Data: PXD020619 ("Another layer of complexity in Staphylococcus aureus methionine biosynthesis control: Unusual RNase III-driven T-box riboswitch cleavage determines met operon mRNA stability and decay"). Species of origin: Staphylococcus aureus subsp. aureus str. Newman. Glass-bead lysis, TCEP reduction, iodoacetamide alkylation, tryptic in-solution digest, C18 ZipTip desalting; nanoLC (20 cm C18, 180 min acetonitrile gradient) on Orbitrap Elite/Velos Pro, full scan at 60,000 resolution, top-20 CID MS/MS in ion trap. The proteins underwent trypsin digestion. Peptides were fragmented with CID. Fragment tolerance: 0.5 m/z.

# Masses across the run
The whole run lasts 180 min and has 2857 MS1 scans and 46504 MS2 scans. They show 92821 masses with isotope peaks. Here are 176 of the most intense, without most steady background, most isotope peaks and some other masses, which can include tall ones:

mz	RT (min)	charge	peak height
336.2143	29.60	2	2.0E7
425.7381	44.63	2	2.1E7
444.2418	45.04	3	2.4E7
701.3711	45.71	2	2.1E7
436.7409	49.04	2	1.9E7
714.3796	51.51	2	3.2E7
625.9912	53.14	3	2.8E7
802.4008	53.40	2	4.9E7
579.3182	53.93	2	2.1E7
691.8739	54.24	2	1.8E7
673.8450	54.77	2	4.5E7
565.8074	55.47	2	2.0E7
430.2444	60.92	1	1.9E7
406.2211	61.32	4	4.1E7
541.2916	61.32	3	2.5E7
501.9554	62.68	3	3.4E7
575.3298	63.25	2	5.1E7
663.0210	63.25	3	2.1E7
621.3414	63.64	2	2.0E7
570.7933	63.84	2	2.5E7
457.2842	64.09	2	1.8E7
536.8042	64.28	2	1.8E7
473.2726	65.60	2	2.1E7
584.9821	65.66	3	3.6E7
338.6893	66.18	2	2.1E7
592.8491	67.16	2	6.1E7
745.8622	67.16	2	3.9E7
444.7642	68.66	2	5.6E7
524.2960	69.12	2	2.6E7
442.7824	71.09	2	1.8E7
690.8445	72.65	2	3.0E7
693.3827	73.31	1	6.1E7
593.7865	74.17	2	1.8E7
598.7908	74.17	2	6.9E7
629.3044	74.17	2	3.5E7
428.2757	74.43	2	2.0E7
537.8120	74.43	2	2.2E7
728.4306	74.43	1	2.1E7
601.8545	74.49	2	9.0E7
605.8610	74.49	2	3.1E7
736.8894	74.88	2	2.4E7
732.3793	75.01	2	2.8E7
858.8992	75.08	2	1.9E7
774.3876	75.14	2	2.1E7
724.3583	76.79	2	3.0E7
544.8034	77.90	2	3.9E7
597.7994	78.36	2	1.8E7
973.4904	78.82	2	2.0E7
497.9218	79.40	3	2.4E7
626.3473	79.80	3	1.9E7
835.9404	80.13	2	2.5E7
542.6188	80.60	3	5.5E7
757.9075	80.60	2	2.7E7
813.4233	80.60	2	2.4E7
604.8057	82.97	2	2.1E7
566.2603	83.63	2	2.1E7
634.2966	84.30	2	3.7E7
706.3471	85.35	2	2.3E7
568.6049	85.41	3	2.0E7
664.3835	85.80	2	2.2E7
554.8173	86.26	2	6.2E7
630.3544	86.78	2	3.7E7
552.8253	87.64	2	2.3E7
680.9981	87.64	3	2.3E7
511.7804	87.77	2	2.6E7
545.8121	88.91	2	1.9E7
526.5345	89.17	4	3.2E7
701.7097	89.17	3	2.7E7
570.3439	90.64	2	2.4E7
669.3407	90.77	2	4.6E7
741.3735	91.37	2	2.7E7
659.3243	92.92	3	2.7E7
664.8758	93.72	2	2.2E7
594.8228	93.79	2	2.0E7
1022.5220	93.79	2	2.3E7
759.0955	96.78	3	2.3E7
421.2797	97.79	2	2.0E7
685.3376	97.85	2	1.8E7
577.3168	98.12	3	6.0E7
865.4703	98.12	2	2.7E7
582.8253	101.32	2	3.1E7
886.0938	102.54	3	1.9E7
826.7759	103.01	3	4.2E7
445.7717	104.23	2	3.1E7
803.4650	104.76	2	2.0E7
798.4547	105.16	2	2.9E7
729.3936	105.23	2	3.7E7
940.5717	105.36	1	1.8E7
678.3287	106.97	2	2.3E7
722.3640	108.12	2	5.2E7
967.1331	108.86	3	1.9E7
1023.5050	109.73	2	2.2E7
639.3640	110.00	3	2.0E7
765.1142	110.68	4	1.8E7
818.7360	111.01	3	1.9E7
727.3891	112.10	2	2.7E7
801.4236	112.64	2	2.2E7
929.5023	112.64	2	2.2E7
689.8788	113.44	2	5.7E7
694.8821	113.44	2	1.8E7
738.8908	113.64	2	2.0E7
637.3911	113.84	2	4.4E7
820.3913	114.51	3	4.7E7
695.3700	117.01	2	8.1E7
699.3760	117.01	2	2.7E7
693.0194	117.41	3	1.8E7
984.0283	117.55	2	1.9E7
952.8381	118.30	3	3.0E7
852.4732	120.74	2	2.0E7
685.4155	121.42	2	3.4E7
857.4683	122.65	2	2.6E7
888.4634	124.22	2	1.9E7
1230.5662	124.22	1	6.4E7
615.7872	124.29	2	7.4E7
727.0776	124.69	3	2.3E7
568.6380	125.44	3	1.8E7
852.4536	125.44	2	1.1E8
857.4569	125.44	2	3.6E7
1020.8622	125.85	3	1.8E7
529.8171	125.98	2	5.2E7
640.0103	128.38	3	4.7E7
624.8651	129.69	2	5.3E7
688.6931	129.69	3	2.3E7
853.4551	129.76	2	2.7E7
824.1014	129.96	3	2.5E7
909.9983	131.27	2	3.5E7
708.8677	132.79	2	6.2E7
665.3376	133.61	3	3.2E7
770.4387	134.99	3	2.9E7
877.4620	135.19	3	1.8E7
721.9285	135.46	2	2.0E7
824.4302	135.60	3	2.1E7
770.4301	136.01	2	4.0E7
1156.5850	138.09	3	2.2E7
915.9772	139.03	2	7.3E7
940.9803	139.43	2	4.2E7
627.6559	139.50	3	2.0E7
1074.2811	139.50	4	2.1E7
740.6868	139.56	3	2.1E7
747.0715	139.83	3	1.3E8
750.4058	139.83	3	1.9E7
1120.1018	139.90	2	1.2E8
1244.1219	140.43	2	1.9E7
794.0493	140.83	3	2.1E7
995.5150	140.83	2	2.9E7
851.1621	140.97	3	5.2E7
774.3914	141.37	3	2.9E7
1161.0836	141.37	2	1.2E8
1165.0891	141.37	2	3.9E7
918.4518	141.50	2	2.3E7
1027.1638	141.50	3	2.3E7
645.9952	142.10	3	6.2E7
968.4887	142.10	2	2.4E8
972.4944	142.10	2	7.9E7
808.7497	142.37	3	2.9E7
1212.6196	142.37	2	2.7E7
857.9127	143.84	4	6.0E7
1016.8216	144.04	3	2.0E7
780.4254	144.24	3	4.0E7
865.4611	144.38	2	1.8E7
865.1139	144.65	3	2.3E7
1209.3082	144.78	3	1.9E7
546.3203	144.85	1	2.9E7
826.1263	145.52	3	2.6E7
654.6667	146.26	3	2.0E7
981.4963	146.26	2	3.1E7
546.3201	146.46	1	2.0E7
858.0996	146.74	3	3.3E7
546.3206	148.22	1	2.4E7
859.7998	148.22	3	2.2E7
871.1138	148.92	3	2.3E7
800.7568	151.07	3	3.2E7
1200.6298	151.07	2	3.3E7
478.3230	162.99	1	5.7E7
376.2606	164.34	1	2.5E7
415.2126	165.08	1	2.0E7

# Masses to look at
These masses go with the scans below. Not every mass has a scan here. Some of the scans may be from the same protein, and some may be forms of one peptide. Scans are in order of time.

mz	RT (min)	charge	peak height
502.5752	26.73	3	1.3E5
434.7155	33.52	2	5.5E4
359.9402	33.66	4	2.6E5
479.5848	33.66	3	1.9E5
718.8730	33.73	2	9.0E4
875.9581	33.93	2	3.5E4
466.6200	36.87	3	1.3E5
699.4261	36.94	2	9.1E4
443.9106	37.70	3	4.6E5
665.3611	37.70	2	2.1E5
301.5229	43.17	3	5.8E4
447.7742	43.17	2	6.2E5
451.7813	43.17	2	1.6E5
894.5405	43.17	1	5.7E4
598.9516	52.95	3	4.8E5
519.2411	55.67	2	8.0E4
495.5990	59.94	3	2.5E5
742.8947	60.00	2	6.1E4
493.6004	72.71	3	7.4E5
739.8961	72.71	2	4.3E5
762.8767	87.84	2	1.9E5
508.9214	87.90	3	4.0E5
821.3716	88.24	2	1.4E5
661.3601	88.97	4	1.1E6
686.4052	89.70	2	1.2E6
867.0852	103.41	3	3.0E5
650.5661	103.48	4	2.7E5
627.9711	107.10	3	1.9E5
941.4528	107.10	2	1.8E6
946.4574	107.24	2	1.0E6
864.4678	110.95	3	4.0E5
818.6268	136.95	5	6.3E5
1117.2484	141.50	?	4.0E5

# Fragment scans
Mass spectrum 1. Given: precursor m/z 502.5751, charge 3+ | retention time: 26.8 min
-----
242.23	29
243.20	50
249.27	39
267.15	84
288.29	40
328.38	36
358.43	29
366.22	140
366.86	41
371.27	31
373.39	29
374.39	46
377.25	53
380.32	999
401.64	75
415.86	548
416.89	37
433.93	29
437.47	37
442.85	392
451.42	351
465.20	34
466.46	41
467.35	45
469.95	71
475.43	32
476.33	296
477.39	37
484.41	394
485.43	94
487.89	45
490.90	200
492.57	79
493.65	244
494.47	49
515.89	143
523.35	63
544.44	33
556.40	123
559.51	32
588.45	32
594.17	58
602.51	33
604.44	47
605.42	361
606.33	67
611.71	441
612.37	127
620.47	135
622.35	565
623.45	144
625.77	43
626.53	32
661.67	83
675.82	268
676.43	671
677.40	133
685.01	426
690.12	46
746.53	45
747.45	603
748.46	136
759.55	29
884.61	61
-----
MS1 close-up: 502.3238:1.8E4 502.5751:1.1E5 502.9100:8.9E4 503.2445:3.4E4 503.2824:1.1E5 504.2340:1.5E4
Match: HEQGAVHAAEGYAR(+10.01) [0.99]
Fragment ions: b2 = 267.15, y7++ = 374.39, b3-H2O = 377.25, b7++ = 380.32, b8++ = 415.86, y8++ = 442.85, b9++ = 451.42, y4 = 476.33, y4 isotope = 477.39, b10++ = 515.89, b5 = 523.35, b11++ = 544.44, y11++ = 556.40, y5 = 605.42, y5 isotope = 606.33, y12++ = 620.47, b6 = 622.35, b6 isotope = 623.45, b13++ = 661.67, y6 = 676.43, y6 isotope = 677.40, y13++ = 685.01, y7 = 747.45, y7 isotope = 748.46, b7 = 759.55

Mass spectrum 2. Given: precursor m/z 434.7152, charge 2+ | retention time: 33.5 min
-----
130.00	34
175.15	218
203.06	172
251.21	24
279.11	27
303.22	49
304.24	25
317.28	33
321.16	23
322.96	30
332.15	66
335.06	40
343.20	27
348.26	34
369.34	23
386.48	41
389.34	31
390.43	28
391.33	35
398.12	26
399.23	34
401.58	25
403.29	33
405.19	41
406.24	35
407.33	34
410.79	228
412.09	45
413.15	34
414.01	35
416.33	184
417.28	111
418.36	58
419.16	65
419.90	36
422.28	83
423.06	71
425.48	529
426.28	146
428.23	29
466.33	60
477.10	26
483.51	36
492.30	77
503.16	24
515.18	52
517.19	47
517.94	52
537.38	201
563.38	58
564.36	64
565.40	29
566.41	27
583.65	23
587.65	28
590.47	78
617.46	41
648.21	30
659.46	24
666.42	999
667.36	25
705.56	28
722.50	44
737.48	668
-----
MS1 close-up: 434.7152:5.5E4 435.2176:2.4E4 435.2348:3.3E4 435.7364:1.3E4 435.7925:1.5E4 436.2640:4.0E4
Match: MAEAYGVK [0.99]
Fragment ions: a2 = 175.15, b2 = 203.06, y3 = 303.22, b3 = 332.15, b4 = 403.29, p-H2O++ = 425.48, y4 = 466.33, y5 = 537.38, y6 = 666.42, y6 isotope = 667.36, y7 = 737.48

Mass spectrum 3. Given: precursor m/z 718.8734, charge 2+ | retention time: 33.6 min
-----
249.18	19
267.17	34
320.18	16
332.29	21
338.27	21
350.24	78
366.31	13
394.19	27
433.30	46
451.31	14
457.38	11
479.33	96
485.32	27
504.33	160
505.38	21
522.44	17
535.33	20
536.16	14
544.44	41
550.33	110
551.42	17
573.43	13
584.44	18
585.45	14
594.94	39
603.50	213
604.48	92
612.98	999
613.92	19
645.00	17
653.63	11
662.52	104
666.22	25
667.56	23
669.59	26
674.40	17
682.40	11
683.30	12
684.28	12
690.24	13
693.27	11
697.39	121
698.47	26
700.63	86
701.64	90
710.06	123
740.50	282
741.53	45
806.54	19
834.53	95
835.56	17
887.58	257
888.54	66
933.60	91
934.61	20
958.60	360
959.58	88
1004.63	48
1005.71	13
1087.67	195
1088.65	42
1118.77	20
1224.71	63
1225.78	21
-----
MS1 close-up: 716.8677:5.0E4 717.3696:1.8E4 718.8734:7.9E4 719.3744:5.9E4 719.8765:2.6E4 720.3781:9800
Match: IVHEAFHVANSGR [0.99]
Fragment ions: b3-H2O = 332.29, b3 = 350.24, y4 = 433.30, b4 = 479.33, y5 = 504.33, y5 isotope = 505.38, y10++ = 544.44, b5 = 550.33, b5 isotope = 551.42, y6 = 603.50, y6 isotope = 604.48, y11++ = 612.98, y12++ = 662.52, b6 = 697.39, b6 isotope = 698.47, p-H2O++ = 710.06, y7 = 740.50, y7 isotope = 741.53, b7 = 834.53, b7 isotope = 835.56, y8 = 887.58, y8 isotope = 888.54, b8 = 933.60, b8 isotope = 934.61, y9 = 958.60, y9 isotope = 959.58, b9 = 1004.63, b9 isotope = 1005.71, y10 = 1087.67, y10 isotope = 1088.65, b10 = 1118.77, y11 = 1224.71, y11 isotope = 1225.78

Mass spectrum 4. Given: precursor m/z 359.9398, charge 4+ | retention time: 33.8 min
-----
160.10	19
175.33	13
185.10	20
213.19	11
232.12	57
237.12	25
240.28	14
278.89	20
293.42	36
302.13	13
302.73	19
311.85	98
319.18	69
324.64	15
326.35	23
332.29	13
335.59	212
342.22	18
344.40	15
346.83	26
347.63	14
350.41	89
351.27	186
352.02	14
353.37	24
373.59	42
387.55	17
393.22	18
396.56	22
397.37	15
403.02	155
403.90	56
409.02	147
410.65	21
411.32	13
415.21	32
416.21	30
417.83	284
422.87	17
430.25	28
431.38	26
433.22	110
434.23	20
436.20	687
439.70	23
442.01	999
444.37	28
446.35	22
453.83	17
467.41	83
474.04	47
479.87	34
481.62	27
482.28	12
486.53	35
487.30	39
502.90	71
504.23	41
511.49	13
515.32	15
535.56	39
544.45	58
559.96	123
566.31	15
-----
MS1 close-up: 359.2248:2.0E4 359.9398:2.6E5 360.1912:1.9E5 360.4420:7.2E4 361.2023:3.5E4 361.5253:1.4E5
Match: IVHEAFHVANSGR [0.99]
Fragment ions: y2 = 232.12, b8+++ = 311.85, y3 = 319.18, b9+++ = 335.59, y11+++ or b7-H2O++ = 409.02, y4-H2O = 415.21, b7++ = 417.83, y4 = 433.22, y4 isotope = 434.23, y12+++ = 442.01, y8++ = 444.37, b8++ = 467.41, y9++ = 479.87, b9++ = 502.90, y5 = 504.23, b10++ = 559.96

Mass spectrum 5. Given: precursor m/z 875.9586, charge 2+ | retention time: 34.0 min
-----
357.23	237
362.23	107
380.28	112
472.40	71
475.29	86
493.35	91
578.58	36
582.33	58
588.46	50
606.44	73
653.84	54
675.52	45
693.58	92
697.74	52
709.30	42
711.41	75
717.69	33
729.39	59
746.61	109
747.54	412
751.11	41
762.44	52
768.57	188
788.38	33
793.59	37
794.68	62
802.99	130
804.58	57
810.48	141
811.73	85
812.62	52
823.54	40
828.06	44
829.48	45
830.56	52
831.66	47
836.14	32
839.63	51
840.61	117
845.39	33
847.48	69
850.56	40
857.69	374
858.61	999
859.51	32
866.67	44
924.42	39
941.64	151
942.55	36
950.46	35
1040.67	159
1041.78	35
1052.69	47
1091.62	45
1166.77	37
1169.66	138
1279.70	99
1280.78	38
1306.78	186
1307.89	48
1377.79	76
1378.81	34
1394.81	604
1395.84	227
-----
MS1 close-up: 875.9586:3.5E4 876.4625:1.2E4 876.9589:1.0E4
Match: SKTQHEVNQNIDPLK [0.99]
Fragment ions: y3 = 357.23, y4 = 472.40, b5 = 582.33, b6 = 711.41, b13++ = 746.61, y13++ = 768.57, b14++ = 802.99, b7 = 810.48, b8 = 924.42, y8 = 941.64, y8 isotope = 942.55, y9 = 1040.67, y9 isotope = 1041.78, b9 = 1052.69, y10 = 1169.66, b11 = 1279.70, b11 isotope = 1280.78, y11 = 1306.78, y11 isotope = 1307.89, b12-NH3 = 1377.79, b12-NH3 isotope = 1378.81, b12 = 1394.81, b12 isotope = 1395.84

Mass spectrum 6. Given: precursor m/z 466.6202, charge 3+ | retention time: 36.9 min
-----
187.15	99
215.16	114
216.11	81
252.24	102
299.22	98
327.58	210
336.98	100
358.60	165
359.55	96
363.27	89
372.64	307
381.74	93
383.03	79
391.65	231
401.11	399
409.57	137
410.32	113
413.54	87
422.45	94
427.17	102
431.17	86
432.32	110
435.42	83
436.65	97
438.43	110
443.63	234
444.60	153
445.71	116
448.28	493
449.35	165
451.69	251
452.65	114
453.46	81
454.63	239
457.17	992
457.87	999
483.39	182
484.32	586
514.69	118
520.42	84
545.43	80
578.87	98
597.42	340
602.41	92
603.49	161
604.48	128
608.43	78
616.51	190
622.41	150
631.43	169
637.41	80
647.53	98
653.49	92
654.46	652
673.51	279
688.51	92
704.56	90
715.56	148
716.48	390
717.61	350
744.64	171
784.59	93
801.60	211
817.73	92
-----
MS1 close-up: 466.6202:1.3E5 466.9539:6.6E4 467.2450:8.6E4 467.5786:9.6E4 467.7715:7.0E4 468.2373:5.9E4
Match: K(+8.01)PVVLAGAGINQSK(+8.01) [0.99]
Fragment ions: y7++ = 363.27, b8++ = 372.64, y8-H2O++ = 383.03, b9++ = 401.11, b4 = 432.32, b10++ = 457.87, y4 = 484.32, b5 = 545.43, b12++ = 578.87, y5 = 597.42, b6 = 616.51, b13++ or y13-H2O++ = 622.41, y13++ = 631.43, y6-NH3 = 637.41, y6 = 654.46, b7 = 673.51, b8 = 744.64, b9 = 801.60

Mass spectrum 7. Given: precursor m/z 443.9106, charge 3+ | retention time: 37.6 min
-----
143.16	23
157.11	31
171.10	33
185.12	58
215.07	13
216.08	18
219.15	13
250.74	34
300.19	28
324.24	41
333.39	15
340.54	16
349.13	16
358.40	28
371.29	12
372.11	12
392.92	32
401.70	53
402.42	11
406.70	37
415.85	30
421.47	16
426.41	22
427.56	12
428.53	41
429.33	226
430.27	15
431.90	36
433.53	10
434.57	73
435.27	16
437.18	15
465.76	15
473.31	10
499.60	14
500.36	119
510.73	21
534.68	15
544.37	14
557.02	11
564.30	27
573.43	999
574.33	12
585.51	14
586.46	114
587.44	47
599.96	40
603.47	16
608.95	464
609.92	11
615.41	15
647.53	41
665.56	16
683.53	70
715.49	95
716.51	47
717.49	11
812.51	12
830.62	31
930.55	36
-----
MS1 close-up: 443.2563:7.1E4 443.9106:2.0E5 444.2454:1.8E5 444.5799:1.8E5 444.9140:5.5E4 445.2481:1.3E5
Match: LASKPDAFAPNAK [0.99]
Fragment ions: a2 = 157.11, b2 = 185.12, y5++ = 250.74, y6++ = 324.24, b8++ = 415.85, y4 = 429.33, y4 isotope = 430.27, y5 = 500.36, y11++ = 573.43, y12-H2O++ = 599.96, y12++ = 608.95, y6 = 647.53, b7 = 683.53, b8 = 830.62, y9 = 930.55

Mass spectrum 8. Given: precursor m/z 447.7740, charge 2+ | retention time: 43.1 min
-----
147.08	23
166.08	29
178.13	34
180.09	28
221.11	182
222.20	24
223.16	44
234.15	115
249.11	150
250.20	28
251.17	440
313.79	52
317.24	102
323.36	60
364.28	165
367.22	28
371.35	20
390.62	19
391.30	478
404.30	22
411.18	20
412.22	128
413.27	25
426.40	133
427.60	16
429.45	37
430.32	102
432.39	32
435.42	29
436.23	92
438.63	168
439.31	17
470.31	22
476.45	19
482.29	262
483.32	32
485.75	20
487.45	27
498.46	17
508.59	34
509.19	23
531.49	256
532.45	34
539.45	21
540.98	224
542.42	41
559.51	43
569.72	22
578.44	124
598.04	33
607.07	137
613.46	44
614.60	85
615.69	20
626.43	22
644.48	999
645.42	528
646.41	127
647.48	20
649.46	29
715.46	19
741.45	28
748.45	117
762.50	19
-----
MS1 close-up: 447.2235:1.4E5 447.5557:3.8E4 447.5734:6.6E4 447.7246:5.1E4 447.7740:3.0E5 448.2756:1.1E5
Match: LHIVDAVK [0.99]
Fragment ions: y1 = 147.08, a2 = 223.16, b2-NH3 = 234.15, b2 = 251.17, y3 = 317.24, b3 = 364.28, y7++ = 391.30, y4 = 432.39, p-H2O++ = 438.63, y5 = 531.49, y5 isotope = 532.45, b5 = 578.44, y6-H2O = 626.43, y6 = 644.48, y6 isotope = 645.42, b6 = 649.46, b7 = 748.45

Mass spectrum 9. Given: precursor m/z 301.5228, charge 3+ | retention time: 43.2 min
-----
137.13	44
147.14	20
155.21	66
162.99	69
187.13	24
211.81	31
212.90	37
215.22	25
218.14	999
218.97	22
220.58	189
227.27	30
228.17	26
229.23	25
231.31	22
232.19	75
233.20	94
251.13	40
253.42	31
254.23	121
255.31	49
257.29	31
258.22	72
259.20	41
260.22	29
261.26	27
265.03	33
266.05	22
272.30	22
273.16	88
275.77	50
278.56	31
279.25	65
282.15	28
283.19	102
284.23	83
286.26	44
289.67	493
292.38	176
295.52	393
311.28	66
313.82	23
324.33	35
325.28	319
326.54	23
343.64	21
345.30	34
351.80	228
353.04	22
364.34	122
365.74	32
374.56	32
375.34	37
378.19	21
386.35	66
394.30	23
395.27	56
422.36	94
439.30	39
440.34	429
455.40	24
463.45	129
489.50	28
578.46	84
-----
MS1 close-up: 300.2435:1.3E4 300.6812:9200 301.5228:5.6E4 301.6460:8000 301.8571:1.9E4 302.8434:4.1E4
Relative to scan 8, the neutral mass is about 8.01 Da heavier. Shared peaks include that scan's b2, b3 and b5. Shifted by that mass: scan 8's y1 to 155.21, y3 to 325.28, y4 to 440.34.
Match: LHIVDAVK(+8.01) [0.99]
Fragment ions: y1 = 155.21, y4++ = 220.58, b2-H2O = 233.20, b2 = 251.13, y2 = 254.23, b5++ = 289.67, p-H2O+++ = 295.52, y3 = 325.28, b3 = 364.34, y4-H2O = 422.36, y4 = 440.34, b4 = 463.45, b5 = 578.46

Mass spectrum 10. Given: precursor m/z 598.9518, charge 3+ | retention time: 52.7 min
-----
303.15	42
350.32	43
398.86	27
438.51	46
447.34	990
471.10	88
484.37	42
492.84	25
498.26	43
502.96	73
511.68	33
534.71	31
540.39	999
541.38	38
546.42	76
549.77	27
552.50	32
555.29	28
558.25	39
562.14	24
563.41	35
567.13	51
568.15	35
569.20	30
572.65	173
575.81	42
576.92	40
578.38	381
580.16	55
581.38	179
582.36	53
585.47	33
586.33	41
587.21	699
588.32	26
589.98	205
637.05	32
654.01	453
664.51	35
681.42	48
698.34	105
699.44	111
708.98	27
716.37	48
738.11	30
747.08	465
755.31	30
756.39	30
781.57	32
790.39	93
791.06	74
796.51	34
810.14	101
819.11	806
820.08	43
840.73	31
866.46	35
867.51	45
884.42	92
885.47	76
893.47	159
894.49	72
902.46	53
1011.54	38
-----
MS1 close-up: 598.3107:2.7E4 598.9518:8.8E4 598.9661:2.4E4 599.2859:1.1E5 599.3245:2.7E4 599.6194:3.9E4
Match: GTGSWNLGEPPHEGTQK [0.99]
Fragment ions: b4 = 303.15, y8++ = 447.34, b5-H2O = 471.10, y10++ = 540.39, y12++ = 654.01, y6-H2O = 681.42, b7-H2O = 698.34, y6 = 699.44, b7 = 716.37, y13++ = 747.08, y14++ = 790.39, y7 = 796.51, y15-H2O++ = 810.14, y15++ = 819.11, b9-H2O = 884.42, y8 = 893.47, y8 isotope = 894.49, b9 = 902.46

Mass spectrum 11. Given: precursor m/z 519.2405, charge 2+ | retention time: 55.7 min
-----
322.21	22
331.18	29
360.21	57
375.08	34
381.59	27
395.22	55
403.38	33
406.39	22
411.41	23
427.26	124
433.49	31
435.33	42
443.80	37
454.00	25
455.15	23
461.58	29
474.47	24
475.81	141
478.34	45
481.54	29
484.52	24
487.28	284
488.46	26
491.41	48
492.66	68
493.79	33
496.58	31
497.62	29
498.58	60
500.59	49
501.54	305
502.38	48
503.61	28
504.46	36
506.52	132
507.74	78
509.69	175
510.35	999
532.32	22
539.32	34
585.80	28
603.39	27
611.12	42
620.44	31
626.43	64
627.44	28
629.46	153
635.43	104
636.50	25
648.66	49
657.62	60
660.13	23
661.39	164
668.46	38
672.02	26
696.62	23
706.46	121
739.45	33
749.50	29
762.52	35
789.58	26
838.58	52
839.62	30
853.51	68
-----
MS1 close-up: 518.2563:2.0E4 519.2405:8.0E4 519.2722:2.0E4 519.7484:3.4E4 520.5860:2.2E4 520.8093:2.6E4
Match: SPM(+15.99)AEAIM(+15.99)R [0.99]
Fragment ions: y2 = 322.21, b4 = 403.38, y7++ = 427.26, y3 = 435.33, y8++ = 475.81, y4 = 506.52, p-H2O++ = 510.35, b5 = 532.32, b6 = 603.39, y5 = 635.43, y5 isotope = 636.50, y6 = 706.46, y7 = 853.51

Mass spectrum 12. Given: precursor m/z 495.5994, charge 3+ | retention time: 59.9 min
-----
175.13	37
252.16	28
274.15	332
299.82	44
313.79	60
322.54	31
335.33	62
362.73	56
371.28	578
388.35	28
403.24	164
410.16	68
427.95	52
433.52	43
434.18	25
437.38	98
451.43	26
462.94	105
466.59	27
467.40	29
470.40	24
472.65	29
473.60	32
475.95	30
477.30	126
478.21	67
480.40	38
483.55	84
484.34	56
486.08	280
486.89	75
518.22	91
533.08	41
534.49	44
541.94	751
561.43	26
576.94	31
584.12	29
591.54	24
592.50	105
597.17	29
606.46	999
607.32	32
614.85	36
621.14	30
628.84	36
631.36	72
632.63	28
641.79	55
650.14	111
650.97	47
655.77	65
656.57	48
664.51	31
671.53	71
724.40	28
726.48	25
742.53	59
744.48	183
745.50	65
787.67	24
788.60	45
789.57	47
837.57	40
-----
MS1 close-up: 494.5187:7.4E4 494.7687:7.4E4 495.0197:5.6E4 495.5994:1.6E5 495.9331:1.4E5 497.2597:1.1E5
Match: SRRPEDIIDEVR [0.99]
Fragment ions: y1 = 175.13, y2 = 274.15, b6++ = 371.28, y3 = 403.24, y8-H2O++ or y8-NH3++ = 486.08, y4 = 518.22, b9++ = 541.94, b10++ = 606.46, y5 = 631.36, y6 = 744.48, y6 isotope = 745.50

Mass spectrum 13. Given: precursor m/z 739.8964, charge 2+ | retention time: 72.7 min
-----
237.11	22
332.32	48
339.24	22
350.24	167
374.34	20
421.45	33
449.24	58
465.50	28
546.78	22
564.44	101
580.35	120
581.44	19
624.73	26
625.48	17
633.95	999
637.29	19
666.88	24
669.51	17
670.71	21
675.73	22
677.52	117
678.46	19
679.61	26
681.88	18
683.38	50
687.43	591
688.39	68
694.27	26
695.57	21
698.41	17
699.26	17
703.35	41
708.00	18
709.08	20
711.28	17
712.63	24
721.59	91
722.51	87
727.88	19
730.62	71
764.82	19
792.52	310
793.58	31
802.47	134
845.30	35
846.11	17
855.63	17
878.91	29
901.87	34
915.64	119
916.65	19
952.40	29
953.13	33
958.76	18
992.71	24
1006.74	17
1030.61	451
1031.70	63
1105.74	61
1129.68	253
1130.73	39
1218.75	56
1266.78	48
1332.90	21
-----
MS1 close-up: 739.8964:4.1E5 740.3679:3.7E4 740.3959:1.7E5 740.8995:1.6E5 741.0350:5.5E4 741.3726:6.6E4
Match: IVHVDIDPSEINK [0.99]
Fragment ions: b3-H2O = 332.32, b3 = 350.24, y3 = 374.34, a4 = 421.45, b5 = 564.44, y11++ = 633.95, b6 = 677.52, b6 isotope = 678.46, y12++ = 683.38, y6 = 687.43, y6 isotope = 688.39, b7 = 792.52, b7 isotope = 793.58, y7 = 802.47, y8 = 915.64, y8 isotope = 916.65, y9 = 1030.61, y9 isotope = 1031.70, b10 = 1105.74, y10 = 1129.68, y10 isotope = 1130.73, b11 = 1218.75, y11 = 1266.78, b12 = 1332.90

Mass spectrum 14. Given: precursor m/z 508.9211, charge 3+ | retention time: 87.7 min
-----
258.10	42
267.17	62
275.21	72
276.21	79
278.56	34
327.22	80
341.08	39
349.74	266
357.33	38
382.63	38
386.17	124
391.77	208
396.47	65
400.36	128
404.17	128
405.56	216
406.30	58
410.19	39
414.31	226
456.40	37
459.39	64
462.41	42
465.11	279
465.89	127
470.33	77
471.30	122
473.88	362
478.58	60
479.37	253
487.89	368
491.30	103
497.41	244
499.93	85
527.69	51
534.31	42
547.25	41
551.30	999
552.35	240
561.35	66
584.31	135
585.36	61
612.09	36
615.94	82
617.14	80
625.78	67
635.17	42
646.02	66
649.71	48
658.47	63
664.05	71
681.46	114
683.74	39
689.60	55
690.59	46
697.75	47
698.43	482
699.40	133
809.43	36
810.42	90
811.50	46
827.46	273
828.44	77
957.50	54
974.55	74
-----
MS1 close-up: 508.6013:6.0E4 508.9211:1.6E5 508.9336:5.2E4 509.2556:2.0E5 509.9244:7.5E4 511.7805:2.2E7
Match: YGHILNEFFEQK [0.99]
Fragment ions: y2 = 275.21, y4++ = 276.21, b6++ or y5++ = 349.74, y3-H2O = 386.17, y3 = 404.17, y6++ or b7++ = 414.31, b4 or y7++ = 471.30, b8++ = 487.89, y4-NH3 = 534.31, y4 = 551.30, y4 isotope = 552.35, b9++ = 561.35, b5 or y9++ = 584.31, y5 or b6 = 698.43, y6-NH3 or b7-NH3 = 810.42, y6 or b7 = 827.46, b8-NH3 = 957.50, b8 = 974.55

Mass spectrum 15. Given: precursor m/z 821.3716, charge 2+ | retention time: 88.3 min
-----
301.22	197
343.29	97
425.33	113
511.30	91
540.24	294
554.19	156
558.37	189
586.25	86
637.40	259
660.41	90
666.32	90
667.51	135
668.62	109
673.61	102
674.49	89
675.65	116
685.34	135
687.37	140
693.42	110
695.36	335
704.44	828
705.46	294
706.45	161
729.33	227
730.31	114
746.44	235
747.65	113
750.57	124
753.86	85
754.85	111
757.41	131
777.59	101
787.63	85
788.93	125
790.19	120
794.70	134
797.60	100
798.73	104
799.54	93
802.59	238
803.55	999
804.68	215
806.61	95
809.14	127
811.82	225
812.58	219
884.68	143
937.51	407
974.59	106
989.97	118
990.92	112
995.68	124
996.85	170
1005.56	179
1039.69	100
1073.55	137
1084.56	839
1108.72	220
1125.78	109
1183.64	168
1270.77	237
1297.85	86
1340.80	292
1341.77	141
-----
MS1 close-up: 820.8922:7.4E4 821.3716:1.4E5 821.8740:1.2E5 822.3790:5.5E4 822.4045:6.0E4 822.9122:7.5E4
Match: FSHSVFN(+0.98)GQPDFMK [0.75]; alternatively FSHSVFNGQ(+0.98)PDFMK [0.15]
Same sequence; the site is what is uncertain.
Fragment ions (best match): y3 = 425.33, y4 = 540.24, b5 = 558.37, y5 = 637.40, b6-H2O = 687.37, y12-H2O++ = 695.36, y12++ = 704.44, b6 = 705.46, b6 isotope = 706.45, y8 = 937.51, b9 = 1005.56, y9 = 1084.56, y10 = 1183.64, y11 = 1270.77

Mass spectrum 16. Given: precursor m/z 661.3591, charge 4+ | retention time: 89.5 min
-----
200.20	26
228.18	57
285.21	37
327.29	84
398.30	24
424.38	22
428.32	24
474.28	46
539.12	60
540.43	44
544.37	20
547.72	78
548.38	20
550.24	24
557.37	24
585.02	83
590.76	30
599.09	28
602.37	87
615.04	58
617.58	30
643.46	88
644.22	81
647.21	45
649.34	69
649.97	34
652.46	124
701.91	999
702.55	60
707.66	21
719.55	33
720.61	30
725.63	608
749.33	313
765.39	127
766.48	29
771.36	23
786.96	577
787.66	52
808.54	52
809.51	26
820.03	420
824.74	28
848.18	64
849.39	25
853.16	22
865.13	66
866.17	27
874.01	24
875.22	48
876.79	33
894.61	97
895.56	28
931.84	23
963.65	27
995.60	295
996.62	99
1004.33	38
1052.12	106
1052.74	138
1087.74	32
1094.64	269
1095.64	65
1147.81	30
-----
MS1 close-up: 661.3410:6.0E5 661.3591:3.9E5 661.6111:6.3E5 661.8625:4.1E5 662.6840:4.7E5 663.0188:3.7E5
Match: (+57.02)-KVRDPLEVTVVGQNIIVADDNYK [0.80]
Fragment ions: b2 = 285.21, b5++ = 327.29, b6-NH3 = 749.33, y14-H2O++ = 765.39, y21+++ = 786.96, y22+++ = 820.03, b19++ = 1052.74

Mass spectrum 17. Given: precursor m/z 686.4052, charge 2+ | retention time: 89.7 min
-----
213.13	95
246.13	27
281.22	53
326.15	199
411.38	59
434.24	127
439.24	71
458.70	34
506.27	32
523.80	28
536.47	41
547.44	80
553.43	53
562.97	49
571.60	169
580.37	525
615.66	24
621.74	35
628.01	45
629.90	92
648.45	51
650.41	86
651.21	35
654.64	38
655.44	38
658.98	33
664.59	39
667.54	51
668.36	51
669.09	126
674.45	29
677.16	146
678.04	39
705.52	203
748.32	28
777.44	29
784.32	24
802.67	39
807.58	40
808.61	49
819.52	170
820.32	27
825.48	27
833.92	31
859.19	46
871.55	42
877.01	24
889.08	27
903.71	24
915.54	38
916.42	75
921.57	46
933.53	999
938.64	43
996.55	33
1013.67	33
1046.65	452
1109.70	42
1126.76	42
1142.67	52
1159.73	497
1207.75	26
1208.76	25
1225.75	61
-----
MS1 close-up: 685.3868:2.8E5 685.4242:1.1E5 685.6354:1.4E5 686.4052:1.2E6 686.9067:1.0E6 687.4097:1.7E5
Match: IVLINNGTLGMVK [0.99]
Fragment ions: b2 = 213.13, y2 = 246.13, b3 = 326.15, a4 = 411.38, y4 = 434.24, y10++ = 523.80, b5-NH3 = 536.47, y5 = 547.44, b5 = 553.43, y11-H2O++ = 571.60, y11++ = 580.37, y12++ = 629.90, y6 = 648.45, b6-NH3 = 650.41, b6-NH3 isotope = 651.21, b6 = 667.54, y7 = 705.52, b8-H2O = 807.58, b8-NH3 = 808.61, y8 = 819.52, b8 = 825.48, y9-H2O = 915.54, y9-NH3 = 916.42, b9-NH3 = 921.57, y9 = 933.53, b9 = 938.64, y10 = 1046.65, b11-NH3 = 1109.70, b11 = 1126.76, y11-NH3 = 1142.67, y11 = 1159.73, b12-H2O = 1207.75, b12 = 1225.75

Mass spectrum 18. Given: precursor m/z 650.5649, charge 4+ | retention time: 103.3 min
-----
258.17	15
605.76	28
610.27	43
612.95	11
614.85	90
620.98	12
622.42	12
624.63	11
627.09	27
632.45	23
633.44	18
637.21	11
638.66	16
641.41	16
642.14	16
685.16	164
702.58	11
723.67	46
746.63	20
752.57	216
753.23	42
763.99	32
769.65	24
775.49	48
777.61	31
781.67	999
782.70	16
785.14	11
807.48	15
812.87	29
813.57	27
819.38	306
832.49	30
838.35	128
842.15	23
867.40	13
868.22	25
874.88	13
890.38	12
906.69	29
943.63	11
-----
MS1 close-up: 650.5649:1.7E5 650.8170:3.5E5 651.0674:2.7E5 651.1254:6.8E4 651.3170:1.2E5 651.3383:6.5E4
Match: SGLSSDLKEEWDQYSKEELVEK [0.99]
Fragment ions: y10++ = 627.09, y16+++ = 685.16, y17+++ = 723.67, y18+++ = 752.57, y12++ = 777.61, y19+++ = 781.67, y20+++ = 819.38, y21+++ = 838.35, y13++ = 842.15, y14++ = 906.69

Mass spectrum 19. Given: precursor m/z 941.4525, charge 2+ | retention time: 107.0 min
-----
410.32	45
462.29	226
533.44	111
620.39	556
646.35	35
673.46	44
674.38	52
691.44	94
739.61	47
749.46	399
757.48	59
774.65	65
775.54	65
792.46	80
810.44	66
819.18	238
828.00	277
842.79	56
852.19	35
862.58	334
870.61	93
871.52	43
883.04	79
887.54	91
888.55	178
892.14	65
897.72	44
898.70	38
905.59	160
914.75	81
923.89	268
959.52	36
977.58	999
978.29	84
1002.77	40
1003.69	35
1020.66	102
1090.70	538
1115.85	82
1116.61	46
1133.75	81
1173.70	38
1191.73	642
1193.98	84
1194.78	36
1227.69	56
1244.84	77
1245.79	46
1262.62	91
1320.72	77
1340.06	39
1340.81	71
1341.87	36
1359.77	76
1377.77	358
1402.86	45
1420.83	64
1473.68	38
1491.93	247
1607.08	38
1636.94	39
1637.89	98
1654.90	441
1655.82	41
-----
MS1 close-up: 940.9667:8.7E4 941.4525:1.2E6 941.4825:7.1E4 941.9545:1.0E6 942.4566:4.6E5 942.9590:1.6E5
Match: VQYNGETIDLESAWTR [0.99]
Fragment ions: y3 = 462.29, y4 = 533.44, y5 = 620.39, b6-H2O = 673.46, b6-NH3 = 674.38, b6 = 691.44, y6 = 749.46, b7 = 792.46, y14-H2O++ = 819.18, y14++ = 828.00, y7 = 862.58, y15-H2O++ = 883.04, b8-H2O = 887.54, b8-NH3 = 888.55, y15++ = 892.14, b8 = 905.59, y8-H2O = 959.52, y8 = 977.58, b9 = 1020.66, y9 = 1090.70, b10 = 1133.75, y10-H2O = 1173.70, y10 = 1191.73, b11-H2O = 1244.84, b11 = 1262.62, y11 = 1320.72, y12-H2O = 1359.77, y12 = 1377.77, b13-H2O = 1402.86, b13 = 1420.83, y13 = 1491.93, y14-H2O = 1636.94, y14-NH3 = 1637.89, y14 = 1654.90, y14 isotope = 1655.82

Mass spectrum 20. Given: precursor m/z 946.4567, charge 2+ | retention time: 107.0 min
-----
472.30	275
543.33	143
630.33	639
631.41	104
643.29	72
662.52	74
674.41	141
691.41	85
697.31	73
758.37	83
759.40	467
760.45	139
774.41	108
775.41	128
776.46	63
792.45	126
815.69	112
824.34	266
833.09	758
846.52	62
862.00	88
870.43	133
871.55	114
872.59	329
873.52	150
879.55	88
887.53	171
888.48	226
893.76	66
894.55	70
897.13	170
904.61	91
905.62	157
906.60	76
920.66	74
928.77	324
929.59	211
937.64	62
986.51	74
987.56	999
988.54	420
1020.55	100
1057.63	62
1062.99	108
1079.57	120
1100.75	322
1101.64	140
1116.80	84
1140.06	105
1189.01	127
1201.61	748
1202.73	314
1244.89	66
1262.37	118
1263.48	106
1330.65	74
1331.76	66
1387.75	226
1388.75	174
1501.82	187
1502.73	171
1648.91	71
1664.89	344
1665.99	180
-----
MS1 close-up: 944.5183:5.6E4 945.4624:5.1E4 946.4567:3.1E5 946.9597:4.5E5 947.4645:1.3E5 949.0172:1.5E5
Against scan 19, this peptide measures about 10.01 Da heavier. Shared peaks include that scan's b6, b7, b8 and b9. Shifted by that mass: scan 19's y3 to 472.30, y4 to 543.33, y5 to 630.33, y6 to 759.40, y7 to 872.59.
Match: VQYNGETIDLESAWTR(+10.01) [0.99]
Fragment ions: y3 = 472.30, y4 = 543.33, y5 = 630.33, y5 isotope = 631.41, b6-NH3 = 674.41, b6 = 691.41, y6 = 759.40, y6 isotope = 760.45, b7-H2O = 774.41, b7-NH3 = 775.41, b7-NH3 isotope = 776.46, b7 = 792.45, y14++ = 833.09, y7 = 872.59, y7 isotope = 873.52, b8-H2O = 887.53, b8-NH3 = 888.48, y15++ = 897.13, b8 = 905.62, b8 isotope = 906.60, p-H2O++ = 937.64, y8 = 987.56, y8 isotope = 988.54, b9 = 1020.55, y9 = 1100.75, y9 isotope = 1101.64, y10 = 1201.61, y10 isotope = 1202.73, y11 = 1330.65, y12 = 1387.75, y12 isotope = 1388.75, y13 = 1501.82, y13 isotope = 1502.73, y14 = 1664.89, y14 isotope = 1665.99

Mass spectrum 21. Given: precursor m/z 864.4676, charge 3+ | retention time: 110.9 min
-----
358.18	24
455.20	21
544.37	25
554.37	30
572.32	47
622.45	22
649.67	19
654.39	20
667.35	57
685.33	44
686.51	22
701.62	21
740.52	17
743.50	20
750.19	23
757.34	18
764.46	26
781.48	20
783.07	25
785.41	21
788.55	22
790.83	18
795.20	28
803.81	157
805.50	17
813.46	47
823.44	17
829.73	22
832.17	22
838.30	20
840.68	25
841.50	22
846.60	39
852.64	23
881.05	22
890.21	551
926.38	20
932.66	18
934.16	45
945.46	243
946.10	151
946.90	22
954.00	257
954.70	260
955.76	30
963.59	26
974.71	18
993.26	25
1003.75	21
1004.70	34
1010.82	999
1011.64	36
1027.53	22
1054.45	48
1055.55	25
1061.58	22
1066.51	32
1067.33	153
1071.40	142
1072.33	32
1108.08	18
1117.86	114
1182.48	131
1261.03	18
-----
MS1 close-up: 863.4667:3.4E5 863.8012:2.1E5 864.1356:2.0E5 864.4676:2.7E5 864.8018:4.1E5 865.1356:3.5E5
Match: VEETLIQPTFIYGHPTEISPLAK(+8.01) [0.90]
Fragment ions: b3 = 358.18, b5-H2O = 554.37, b5 = 572.32, b6-H2O = 667.35, b6 = 685.33, b6 isotope = 686.51, b7 = 813.46, y16++ = 890.21, y17++ = 954.00, y9 = 963.59, y18++ = 1010.82, y19++ = 1067.33, y20++ = 1117.86, y21++ = 1182.48

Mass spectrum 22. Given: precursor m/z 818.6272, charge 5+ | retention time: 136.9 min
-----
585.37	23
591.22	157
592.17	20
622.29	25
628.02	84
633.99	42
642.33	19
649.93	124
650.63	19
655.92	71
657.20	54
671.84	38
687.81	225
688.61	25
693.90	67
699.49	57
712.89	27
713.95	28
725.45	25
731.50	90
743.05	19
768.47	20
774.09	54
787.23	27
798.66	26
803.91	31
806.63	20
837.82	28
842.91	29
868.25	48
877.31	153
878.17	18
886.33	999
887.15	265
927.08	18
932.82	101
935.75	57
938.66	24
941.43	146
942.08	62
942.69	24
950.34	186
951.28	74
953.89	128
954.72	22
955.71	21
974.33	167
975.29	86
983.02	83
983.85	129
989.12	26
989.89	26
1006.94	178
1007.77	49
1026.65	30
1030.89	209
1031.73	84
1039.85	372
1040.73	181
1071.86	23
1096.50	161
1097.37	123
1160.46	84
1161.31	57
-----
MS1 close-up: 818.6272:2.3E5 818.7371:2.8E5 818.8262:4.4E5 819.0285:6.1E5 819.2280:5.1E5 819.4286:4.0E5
Match: YGHILNEFFEQKVEETLIQPTFIYGHPTEISPLAK [0.90]
Fragment ions: y16++ = 886.33, b15++ = 932.82, y17++ = 950.34, b8 = 974.33, b8 isotope = 975.29, b16++ = 983.02, y18++ = 1006.94, b17++ = 1039.85, b18++ = 1096.50, b19++ = 1160.46

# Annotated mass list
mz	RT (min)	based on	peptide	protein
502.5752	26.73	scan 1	HEQGAVHAAEGYAR(+10.01)	ilvB
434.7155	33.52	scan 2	MAEAYGVK	ilvB
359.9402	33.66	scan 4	IVHEAFHVANSGR	ilvB
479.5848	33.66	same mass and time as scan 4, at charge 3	IVHEAFHVANSGR	ilvB
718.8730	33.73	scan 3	IVHEAFHVANSGR	ilvB
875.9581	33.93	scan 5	SKTQHEVNQNIDPLK	ilvB
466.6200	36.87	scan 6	K(+8.01)PVVLAGAGINQSK(+8.01)	ilvB
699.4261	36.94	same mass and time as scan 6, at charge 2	K(+8.01)PVVLAGAGINQSK(+8.01)	ilvB
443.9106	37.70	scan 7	LASKPDAFAPNAK	ilvB
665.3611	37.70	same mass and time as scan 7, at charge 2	LASKPDAFAPNAK	ilvB
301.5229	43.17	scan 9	LHIVDAVK(+8.01)	lysS
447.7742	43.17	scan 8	LHIVDAVK	lysS
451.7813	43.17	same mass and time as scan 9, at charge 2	LHIVDAVK(+8.01)	lysS
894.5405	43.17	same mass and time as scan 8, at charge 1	LHIVDAVK	lysS
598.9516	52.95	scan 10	GTGSWNLGEPPHEGTQK	ptpA
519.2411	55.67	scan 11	SPM(+15.99)AEAIM(+15.99)R	ptpA
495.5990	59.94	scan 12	SRRPEDIIDEVR	miaB
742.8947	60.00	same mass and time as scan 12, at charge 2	SRRPEDIIDEVR	miaB
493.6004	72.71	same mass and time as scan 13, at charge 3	IVHVDIDPSEINK	ilvB
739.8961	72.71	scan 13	IVHVDIDPSEINK	ilvB
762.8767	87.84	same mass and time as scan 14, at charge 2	YGHILNEFFEQK	lysS
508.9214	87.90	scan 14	YGHILNEFFEQK	lysS
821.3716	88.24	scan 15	FSHSVFN(+0.98)GQPDFMK (site uncertain)	ilvB
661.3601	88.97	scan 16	(+57.02)-KVRDPLEVTVVGQNIIVADDNYK (uncertain)	DUF402 domain-containing protein (A0A0H3K7F9), if the peptide is right
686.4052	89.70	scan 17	IVLINNGTLGMVK	ilvB
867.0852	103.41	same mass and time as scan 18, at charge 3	SGLSSDLKEEWDQYSKEELVEK	lysS
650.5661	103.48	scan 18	SGLSSDLKEEWDQYSKEELVEK	lysS
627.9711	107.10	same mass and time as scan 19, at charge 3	VQYNGETIDLESAWTR	lysS
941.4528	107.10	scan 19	VQYNGETIDLESAWTR	lysS
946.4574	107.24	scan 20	VQYNGETIDLESAWTR(+10.01)	lysS
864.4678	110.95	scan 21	VEETLIQPTFIYGHPTEISPLAK(+8.01)	lysS
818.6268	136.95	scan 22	YGHILNEFFEQKVEETLIQPTFIYGHPTEISPLAK	lysS
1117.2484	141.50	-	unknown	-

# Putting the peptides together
- Scans 1, 2, 3, 4, 5, 6, 7, 13, 15 and 17: 9 peptides of Acetolactate synthase (ilvB, A0A0H3K9N7). These scans cover residues 2-16, 80-93, 171-183, 236-249, 315-340, 493-505 and 516-537 of its 589 residues.
- Scans 8, 9, 14, 18, 19, 20, 21 and 22: 6 peptides of Lysine--tRNA ligase (lysS, P67609). These scans cover residues 34-55, 303-326 and 359-393 of its 495 residues.
- Scans 10 and 11: 2 peptides of Low molecular weight protein-tyrosine-phosphatase PtpA (ptpA, A0A0H3K9F2). These scans cover residues 15-23 and 40-56 of its 154 residues.